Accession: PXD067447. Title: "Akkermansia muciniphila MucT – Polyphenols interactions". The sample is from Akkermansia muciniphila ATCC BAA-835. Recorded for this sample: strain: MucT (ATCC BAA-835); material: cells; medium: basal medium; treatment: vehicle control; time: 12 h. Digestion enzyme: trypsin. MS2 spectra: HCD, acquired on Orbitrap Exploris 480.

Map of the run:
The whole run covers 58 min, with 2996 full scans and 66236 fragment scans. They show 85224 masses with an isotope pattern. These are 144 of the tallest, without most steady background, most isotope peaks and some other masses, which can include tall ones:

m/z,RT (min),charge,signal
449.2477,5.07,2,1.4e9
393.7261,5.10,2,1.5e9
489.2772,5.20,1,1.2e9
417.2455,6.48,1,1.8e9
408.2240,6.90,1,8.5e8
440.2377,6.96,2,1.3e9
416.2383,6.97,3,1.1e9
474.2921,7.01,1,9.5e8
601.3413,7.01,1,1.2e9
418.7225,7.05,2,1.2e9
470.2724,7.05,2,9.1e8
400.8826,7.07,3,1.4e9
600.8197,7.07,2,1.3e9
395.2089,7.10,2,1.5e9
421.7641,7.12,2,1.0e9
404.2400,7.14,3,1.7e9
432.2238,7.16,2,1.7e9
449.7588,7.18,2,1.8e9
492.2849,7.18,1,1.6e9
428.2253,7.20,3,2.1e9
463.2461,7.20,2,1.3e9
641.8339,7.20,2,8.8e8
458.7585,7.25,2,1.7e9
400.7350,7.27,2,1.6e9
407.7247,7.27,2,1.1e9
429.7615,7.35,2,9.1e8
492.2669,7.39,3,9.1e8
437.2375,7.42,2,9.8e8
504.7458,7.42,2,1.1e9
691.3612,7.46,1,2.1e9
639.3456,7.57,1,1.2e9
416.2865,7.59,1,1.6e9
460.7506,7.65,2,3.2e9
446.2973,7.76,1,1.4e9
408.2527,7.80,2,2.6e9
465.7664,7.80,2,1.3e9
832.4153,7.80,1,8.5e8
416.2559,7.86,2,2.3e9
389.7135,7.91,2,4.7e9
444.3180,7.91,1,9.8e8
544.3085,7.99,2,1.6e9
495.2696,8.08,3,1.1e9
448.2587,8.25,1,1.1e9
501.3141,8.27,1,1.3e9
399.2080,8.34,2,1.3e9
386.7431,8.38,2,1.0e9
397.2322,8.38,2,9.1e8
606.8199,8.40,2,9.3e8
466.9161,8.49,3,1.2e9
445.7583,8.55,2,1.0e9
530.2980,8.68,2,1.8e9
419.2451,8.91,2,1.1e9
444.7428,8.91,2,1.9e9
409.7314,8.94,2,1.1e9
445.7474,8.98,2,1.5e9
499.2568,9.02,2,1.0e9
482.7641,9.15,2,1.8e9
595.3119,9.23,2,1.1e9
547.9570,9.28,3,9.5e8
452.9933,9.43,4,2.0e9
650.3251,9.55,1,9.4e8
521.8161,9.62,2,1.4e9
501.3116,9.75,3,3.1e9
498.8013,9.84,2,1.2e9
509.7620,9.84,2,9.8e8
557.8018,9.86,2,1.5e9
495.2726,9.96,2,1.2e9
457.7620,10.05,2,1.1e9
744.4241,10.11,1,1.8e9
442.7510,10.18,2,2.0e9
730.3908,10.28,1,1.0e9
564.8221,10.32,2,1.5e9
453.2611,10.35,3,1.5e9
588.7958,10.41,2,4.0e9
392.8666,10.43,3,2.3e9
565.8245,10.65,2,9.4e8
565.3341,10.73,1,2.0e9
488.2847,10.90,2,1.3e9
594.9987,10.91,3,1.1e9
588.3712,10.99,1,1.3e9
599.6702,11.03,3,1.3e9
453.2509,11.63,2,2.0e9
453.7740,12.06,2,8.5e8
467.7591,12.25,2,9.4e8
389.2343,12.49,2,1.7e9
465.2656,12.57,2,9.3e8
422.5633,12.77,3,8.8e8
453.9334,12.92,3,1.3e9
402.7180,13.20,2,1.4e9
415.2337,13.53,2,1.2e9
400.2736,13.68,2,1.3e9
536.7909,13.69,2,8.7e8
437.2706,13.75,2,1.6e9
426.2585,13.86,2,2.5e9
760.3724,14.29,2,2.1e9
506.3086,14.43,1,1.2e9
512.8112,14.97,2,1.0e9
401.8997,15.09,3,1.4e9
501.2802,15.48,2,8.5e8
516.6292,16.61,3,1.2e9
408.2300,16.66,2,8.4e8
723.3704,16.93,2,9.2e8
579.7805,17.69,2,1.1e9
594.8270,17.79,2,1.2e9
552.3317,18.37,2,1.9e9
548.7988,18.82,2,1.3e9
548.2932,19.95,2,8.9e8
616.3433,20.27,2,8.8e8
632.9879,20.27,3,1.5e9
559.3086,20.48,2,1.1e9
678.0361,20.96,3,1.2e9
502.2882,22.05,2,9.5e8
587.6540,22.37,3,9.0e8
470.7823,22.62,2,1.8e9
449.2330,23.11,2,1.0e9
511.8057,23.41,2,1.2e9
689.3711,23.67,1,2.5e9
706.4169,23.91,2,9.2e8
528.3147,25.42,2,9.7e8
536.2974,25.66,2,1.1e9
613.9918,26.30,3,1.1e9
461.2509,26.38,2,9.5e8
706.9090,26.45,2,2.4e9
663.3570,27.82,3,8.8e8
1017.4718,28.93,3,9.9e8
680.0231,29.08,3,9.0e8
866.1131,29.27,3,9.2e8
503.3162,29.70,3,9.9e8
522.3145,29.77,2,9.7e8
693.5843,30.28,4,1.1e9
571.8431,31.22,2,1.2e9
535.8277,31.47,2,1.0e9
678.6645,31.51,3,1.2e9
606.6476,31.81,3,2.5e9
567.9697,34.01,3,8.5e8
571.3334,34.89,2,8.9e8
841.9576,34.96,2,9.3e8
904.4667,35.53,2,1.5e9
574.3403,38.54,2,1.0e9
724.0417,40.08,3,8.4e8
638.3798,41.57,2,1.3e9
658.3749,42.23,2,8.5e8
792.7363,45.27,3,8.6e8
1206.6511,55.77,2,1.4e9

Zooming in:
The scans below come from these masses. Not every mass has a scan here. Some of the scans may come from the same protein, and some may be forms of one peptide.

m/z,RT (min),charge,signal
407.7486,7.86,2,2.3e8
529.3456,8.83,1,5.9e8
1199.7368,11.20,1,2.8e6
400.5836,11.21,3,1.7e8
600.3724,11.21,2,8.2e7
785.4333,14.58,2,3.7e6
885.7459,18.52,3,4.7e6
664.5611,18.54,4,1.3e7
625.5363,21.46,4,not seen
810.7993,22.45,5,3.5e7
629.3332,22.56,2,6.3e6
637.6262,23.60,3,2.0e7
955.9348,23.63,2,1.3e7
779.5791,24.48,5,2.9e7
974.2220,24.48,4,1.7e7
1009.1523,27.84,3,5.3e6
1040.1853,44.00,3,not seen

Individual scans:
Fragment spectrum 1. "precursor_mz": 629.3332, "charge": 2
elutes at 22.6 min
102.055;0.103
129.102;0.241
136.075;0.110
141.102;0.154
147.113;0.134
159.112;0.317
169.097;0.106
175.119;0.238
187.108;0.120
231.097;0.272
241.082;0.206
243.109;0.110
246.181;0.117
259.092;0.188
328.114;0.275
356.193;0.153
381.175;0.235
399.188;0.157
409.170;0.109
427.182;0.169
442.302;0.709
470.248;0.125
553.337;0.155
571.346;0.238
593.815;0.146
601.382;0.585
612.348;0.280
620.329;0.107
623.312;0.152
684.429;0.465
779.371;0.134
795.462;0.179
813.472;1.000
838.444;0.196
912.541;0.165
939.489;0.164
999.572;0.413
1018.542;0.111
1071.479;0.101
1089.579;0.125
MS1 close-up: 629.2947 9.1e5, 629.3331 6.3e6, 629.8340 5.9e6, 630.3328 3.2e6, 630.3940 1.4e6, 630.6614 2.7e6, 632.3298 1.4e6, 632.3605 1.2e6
First choice: EESVEIEPVVK (high, 99%)
Explained peaks:
147.11 → y1
246.18 → y2
442.30 → y4
571.35 → y5
684.43 → y6
813.47 → y7
912.54 → y8
999.57 → y9
259.09 → b2
129.10 → y1-18
553.34 → y5-18
795.46 → y7-18
241.08 → b2-18
328.11 → b3-18
427.18 → b4-18
102.06 → a1
231.10 → a2
620.33 → prec-18^2
159.11 → internal SV-28
169.10 → internal SV-18
187.11 → internal SV

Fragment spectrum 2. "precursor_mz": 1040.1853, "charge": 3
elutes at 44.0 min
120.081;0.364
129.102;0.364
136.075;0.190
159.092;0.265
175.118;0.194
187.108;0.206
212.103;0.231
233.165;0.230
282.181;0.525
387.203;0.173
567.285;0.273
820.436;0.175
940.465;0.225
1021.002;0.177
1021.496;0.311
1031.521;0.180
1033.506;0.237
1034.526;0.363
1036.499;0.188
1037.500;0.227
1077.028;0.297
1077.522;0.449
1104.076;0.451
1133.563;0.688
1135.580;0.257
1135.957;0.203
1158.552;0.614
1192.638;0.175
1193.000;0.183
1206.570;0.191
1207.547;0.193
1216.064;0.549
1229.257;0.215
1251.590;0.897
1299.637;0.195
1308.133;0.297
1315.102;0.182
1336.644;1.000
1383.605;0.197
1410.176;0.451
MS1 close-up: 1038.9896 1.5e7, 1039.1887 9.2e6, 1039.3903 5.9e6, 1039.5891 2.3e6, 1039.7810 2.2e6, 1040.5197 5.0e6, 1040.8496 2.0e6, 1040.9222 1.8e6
First choice: VSLFGLADYSWNINGFKSEESWKEGVR (fairly high, 90%)
Explained peaks:
175.12 → y1
1206.57 → y10
940.47 → y16^2
1033.51 → y17^2
1077.03 → y18^2
1158.55 → y19^2
1216.06 → y20^2
1251.59 → y21^2
1308.13 → y22^2
1336.64 → y23^2
1410.18 → y24^2
187.11 → b2
1207.55 → y20-17^2
1299.64 → y22-17^2
282.18 → b3-18
120.08 → imm(F)
136.08 → imm(Y)
159.09 → imm(W)
1077.52 → y18^2 M+1

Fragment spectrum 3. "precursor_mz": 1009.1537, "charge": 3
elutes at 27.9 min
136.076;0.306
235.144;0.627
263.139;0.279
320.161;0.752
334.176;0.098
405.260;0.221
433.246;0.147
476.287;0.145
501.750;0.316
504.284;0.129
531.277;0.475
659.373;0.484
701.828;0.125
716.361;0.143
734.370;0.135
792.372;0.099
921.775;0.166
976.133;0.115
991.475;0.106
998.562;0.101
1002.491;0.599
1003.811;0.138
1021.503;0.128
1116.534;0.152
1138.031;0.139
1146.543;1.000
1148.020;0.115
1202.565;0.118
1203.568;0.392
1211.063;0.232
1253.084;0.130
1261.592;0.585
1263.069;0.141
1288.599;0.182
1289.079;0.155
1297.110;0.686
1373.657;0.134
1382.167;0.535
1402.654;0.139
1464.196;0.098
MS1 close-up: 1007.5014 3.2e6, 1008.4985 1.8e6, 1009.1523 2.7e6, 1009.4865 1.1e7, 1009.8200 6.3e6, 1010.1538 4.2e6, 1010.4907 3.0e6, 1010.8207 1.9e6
First choice: VYGLATEPGARESMGGFVSNPMDKPEASK (fairly high, 90%)
Explained peaks:
531.28 → y5
659.37 → y6
1002.49 → y9
501.75 → y9^2
1116.53 → y10
1203.57 → y11
1146.54 → y22^2
1211.06 → y23^2
1261.59 → y24^2
1297.11 → y25^2
1382.17 → y27^2
921.78 → y27^3
976.13 → y28^3
263.14 → b2
320.16 → b3
433.25 → b4
504.28 → b5
734.37 → b7
1138.03 → y22-17^2
1253.08 → y24-17^2
1288.60 → y25-17^2
716.36 → b7-18
235.14 → a2
476.29 → a5
334.18 → internal YGL
136.08 → imm(Y)

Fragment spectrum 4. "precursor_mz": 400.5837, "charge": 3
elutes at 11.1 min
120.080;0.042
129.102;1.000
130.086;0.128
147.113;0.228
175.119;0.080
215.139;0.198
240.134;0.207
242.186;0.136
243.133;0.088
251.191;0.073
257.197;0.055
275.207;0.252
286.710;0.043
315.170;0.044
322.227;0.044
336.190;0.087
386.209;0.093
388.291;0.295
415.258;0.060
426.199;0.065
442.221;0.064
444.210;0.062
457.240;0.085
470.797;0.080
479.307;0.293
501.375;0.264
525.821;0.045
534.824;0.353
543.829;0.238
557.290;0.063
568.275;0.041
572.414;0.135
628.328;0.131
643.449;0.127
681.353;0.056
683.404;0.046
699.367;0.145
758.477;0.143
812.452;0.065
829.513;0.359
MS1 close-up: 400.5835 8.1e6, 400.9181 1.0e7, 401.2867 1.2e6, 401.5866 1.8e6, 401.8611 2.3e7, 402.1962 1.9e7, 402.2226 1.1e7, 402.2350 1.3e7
First choice: IEKADAALLKK (high, 99%)
Explained peaks:
147.11 → y1
275.21 → y2
388.29 → y3
501.38 → y4
251.19 → y4^2
572.41 → y5
286.71 → y5^2
643.45 → y6
322.23 → y6^2
758.48 → y7
829.51 → y8
415.26 → y8^2
479.31 → y9^2
543.83 → y10^2
243.13 → b2
557.29 → b5
628.33 → b6
699.37 → b7
812.45 → b8
129.10 → y1-18
130.09 → y1-17
257.20 → y2-18
470.80 → y9-17^2
534.82 → y10-18^2
681.35 → b7-18
215.14 → a2
242.19 → internal LK
444.21 → internal EKAD

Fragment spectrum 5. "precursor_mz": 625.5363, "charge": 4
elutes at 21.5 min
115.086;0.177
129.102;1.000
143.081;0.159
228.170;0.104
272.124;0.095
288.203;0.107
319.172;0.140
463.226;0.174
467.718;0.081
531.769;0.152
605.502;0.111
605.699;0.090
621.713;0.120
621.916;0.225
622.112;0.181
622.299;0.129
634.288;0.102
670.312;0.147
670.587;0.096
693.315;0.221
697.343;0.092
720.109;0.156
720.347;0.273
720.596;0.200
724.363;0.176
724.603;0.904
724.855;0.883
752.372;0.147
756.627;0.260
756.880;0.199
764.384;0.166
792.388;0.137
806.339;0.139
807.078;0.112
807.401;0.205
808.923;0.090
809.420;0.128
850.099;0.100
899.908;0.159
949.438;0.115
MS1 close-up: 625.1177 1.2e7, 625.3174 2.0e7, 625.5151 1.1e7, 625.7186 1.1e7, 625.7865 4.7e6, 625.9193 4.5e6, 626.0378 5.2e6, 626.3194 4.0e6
First choice: AAEAMQVFVNHNSDQGPNGHGYR (low, 60%)
Explained peaks:
899.91 → y16^2
949.44 → y17^2
143.08 → b2
272.12 → b3
115.09 → a2

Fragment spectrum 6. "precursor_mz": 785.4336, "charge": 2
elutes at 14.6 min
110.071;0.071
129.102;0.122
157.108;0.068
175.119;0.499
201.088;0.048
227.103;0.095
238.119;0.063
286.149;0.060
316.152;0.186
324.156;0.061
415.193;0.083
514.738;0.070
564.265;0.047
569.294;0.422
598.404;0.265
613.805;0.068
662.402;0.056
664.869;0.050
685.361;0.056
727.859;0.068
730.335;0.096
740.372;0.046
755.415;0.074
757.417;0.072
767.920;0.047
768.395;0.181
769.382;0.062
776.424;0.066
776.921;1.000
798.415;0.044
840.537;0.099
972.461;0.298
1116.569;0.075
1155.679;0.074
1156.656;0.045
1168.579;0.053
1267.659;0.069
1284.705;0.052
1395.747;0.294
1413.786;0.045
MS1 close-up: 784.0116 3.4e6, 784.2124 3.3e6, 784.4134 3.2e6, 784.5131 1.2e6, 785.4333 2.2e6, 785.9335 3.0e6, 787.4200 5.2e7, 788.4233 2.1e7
First choice: REESVEIEPVVKR (high, 99%)
Explained peaks:
175.12 → y1
598.40 → y5
840.54 → y7
1155.68 → y10
1284.71 → y11
1413.79 → y12
286.15 → b2
415.19 → b3
730.34 → b6
972.46 → b8
1168.58 → b10
1267.66 → b11
1395.75 → b12
157.11 → y1-18
776.42 → prec-18^2
776.92 → prec-17^2
227.10 → internal EP
316.15 → internal ESV

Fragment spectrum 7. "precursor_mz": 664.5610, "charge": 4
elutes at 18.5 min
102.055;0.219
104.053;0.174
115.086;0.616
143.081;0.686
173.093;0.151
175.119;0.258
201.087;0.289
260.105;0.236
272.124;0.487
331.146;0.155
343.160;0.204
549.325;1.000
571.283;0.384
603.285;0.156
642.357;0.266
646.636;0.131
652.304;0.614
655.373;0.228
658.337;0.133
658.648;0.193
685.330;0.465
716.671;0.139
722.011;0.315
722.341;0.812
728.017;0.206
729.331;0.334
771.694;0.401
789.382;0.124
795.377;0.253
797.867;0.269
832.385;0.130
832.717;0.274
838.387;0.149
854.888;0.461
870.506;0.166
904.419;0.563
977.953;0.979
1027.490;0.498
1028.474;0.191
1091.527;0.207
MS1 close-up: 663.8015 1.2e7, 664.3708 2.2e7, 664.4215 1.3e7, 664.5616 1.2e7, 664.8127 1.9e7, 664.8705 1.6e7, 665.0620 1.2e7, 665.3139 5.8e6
First choice: AAEAMQVFVNHNSDQGPNGHGYRR (high, 99%)
Explained peaks:
175.12 → y1
571.28 → y10^2
729.33 → y13^2
797.87 → y14^2
854.89 → y15^2
904.42 → y16^2
603.29 → y16^3
977.95 → y17^2
652.30 → y17^3
1027.49 → y18^2
685.33 → y18^3
1091.53 → y19^2
728.02 → y19^3
771.69 → y20^3
795.38 → y21^3
838.39 → y22^3
143.08 → b2
272.12 → b3
343.16 → b4
115.09 → a2
173.09 → internal AE-28
201.09 → internal AE
260.11 → internal MQ
331.15 → internal AMQ
102.06 → imm(E)
104.05 → imm(M)

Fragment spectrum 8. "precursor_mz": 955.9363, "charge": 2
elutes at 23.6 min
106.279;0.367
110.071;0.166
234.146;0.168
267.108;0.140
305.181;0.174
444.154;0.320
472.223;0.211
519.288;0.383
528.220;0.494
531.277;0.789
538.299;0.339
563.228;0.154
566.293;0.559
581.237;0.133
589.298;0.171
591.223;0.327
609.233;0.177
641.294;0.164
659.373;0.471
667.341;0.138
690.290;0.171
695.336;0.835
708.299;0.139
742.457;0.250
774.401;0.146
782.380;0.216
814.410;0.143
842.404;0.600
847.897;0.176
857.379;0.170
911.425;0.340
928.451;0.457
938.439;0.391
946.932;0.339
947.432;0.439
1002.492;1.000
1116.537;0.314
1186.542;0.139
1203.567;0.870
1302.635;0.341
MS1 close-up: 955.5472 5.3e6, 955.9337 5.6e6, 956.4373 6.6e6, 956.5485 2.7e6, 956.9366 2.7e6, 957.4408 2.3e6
Relative to scan 3, the neutral mass is about 1114.58 Da lighter. Recurring here: that scan's y5, y6, y9, y10 and y11.
First choice: ESMGGFVSNPMDKPEASK (high, 99%)
Explained peaks:
234.15 → y2
305.18 → y3
531.28 → y5
659.37 → y6
774.40 → y7
1002.49 → y9
1116.54 → y10
1203.57 → y11
1302.64 → y12
782.38 → y15^2
847.90 → y16^2
609.23 → b6
708.30 → b7
1186.54 → y11-17
444.15 → b5-18
591.22 → b6-18
690.29 → b7-18
581.24 → a6
946.93 → prec-18^2
472.22 → internal PMDK
947.43 → prec-18^2 M+1

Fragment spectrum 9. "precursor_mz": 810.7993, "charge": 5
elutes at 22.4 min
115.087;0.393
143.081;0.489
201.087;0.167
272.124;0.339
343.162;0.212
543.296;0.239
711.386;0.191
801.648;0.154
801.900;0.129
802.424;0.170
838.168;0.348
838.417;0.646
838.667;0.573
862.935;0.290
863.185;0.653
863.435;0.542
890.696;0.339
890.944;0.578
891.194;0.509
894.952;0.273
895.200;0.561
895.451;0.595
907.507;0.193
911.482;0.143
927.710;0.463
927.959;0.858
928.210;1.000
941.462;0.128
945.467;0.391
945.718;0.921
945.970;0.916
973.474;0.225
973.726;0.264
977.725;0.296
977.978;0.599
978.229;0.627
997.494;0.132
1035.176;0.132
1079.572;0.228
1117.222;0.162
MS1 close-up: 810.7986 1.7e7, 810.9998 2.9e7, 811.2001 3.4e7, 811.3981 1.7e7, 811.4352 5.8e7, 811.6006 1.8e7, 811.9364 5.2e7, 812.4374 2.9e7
Relative to scan 7, the neutral mass is about 1394.75 Da heavier. Shared peaks include scan 7's b2, b3 and b4. Shifted by that mass, divided by the ion's charge: scan 7's y17^3 to 1117.22 (y29^3 here).
First choice: AAEAMQVFVNHNSDQGPNGHGYRREESVEIEPVVKR (low, 60%)
Explained peaks:
1035.18 → y27^3
1117.22 → y29^3
143.08 → b2
272.12 → b3
343.16 → b4
115.09 → a2
Likely also present: KADGLETPVPAPPAMK, charge 2, m/z 811.43; its peaks: y5 543.30, y7 711.39, y9 907.51, b9 911.48, b11 1079.57

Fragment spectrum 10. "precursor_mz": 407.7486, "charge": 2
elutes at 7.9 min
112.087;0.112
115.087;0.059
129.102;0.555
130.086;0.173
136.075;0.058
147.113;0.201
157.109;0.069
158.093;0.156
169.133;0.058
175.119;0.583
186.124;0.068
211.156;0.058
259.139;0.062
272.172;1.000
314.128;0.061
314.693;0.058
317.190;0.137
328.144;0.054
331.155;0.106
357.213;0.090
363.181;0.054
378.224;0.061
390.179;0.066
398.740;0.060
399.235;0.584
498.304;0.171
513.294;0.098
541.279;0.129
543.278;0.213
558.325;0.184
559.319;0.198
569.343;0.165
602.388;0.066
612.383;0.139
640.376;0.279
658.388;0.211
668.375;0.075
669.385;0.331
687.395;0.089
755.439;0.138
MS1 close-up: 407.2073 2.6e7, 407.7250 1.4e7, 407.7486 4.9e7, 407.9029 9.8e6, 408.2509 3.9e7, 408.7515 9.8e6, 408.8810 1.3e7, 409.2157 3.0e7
First choice: RVLEAAR (high, 99%)
Explained peaks:
175.12 → y1
317.19 → y3
559.32 → y5
658.39 → y6
498.30 → b4
569.34 → b5
640.38 → b6
157.11 → y1-18
158.09 → y1-17
612.38 → a6
398.74 → prec-18^2
399.24 → prec-17^2
112.09 → imm(R-17)

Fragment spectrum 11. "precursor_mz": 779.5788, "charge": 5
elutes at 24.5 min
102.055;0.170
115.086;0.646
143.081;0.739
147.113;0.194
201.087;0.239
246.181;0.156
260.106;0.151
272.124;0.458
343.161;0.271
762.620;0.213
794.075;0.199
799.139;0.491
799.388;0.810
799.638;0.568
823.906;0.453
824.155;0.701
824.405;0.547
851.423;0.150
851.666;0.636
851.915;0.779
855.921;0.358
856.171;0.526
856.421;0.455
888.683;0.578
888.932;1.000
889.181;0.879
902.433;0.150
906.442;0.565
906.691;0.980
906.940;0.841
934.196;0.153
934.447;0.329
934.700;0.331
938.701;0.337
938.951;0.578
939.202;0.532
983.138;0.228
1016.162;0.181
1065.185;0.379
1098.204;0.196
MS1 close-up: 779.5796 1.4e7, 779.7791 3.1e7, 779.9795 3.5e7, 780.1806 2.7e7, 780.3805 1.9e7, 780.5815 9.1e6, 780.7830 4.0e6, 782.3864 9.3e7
Compared with scan 7, the neutral mass is about 1238.64 Da heavier. Shared peaks include scan 7's b2, b3 and b4. Shifted by that mass, divided by the ion's charge: scan 7's y16^3 to 1016.16 (y27^3 here), y17^3 to 1065.19 (y28^3 here), y18^3 to 1098.20 (y29^3 here).
First choice: AAEAMQVFVNHNSDQGPNGHGYRREESVEIEPVVK (fairly high, 90%)
Explained peaks:
147.11 → y1
246.18 → y2
794.08 → y21^3
983.14 → y26^3
1016.16 → y27^3
1065.19 → y28^3
1098.20 → y29^3
143.08 → b2
272.12 → b3
343.16 → b4
115.09 → a2
102.06 → imm(E)

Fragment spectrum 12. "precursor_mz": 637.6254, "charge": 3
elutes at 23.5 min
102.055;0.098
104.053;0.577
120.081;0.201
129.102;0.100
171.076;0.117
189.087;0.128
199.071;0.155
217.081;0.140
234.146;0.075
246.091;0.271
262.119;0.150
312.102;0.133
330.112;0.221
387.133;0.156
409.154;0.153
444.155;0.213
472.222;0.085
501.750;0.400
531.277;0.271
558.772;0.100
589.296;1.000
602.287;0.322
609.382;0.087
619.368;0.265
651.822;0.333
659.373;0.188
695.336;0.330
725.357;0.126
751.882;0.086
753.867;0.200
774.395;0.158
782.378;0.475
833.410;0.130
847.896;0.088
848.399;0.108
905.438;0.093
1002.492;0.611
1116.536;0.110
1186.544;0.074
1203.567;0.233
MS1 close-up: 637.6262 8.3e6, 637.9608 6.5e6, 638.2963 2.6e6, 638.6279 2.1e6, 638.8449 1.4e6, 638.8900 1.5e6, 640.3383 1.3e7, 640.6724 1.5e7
Same neutral mass as scan 8, at another charge and at about the same time. The peaks in common include scan 8's y5, y6, y7, y9, y10, y11, y15^2 and y16^2.
First choice: ESMGGFVSNPMDKPEASK (high, 99%)
Explained peaks:
234.15 → y2
531.28 → y5
659.37 → y6
774.40 → y7
905.44 → y8
1002.49 → y9
501.75 → y9^2
1116.54 → y10
558.77 → y10^2
1203.57 → y11
602.29 → y11^2
651.82 → y12^2
725.36 → y13^2
753.87 → y14^2
782.38 → y15^2
847.90 → y16^2
217.08 → b2
129.10 → y1-18
1186.54 → y11-17
199.07 → b2-18
330.11 → b3-18
387.13 → b4-18
444.16 → b5-18
102.06 → a1
189.09 → a2
246.09 → internal MGG
262.12 → internal GGF
472.22 → internal PMDK
104.05 → imm(M)
120.08 → imm(F)
848.40 → y16^2 M+1

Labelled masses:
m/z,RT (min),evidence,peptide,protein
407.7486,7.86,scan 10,RVLEAAR,Hyalurononglucosaminidase (B2ULA9)
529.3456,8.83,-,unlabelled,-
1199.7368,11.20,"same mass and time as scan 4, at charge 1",IEKADAALLKK,Hyalurononglucosaminidase (B2ULA9)
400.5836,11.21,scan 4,IEKADAALLKK,Hyalurononglucosaminidase (B2ULA9)
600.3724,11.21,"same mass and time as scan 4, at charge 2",IEKADAALLKK,Hyalurononglucosaminidase (B2ULA9)
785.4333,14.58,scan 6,REESVEIEPVVKR,Hyalurononglucosaminidase (B2ULA9)
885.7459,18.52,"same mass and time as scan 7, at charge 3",AAEAMQVFVNHNSDQGPNGHGYRR,Hyalurononglucosaminidase (B2ULA9)
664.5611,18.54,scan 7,AAEAMQVFVNHNSDQGPNGHGYRR,Hyalurononglucosaminidase (B2ULA9)
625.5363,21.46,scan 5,AAEAMQVFVNHNSDQGPNGHGYR (uncertain),"Hyalurononglucosaminidase (B2ULA9), if the peptide is right"
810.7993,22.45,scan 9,AAEAMQVFVNHNSDQGPNGHGYRREESVEIEPVVKR (uncertain),"Hyalurononglucosaminidase (B2ULA9), if the peptide is right"
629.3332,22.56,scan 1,EESVEIEPVVK,Hyalurononglucosaminidase (B2ULA9)
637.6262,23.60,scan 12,ESMGGFVSNPMDKPEASK,Hyalurononglucosaminidase (B2ULA9)
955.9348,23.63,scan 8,ESMGGFVSNPMDKPEASK,Hyalurononglucosaminidase (B2ULA9)
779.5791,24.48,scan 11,AAEAMQVFVNHNSDQGPNGHGYRREESVEIEPVVK,Hyalurononglucosaminidase (B2ULA9)
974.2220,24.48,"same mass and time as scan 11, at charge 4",AAEAMQVFVNHNSDQGPNGHGYRREESVEIEPVVK,Hyalurononglucosaminidase (B2ULA9)
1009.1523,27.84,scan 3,VYGLATEPGARESMGGFVSNPMDKPEASK,Hyalurononglucosaminidase (B2ULA9)
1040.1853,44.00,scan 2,VSLFGLADYSWNINGFKSEESWKEGVR,Hyalurononglucosaminidase (B2ULA9)

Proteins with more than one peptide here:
- Scans 1, 2, 3, 4, 6, 7, 8, 10, 11 and 12: 9 peptides of Hyalurononglucosaminidase (Amuc_0052, B2ULA9). These scans cover residues 354-409, 415-456 and 460-470 of its 953 residues. Scans 5 and 9 may belong here too.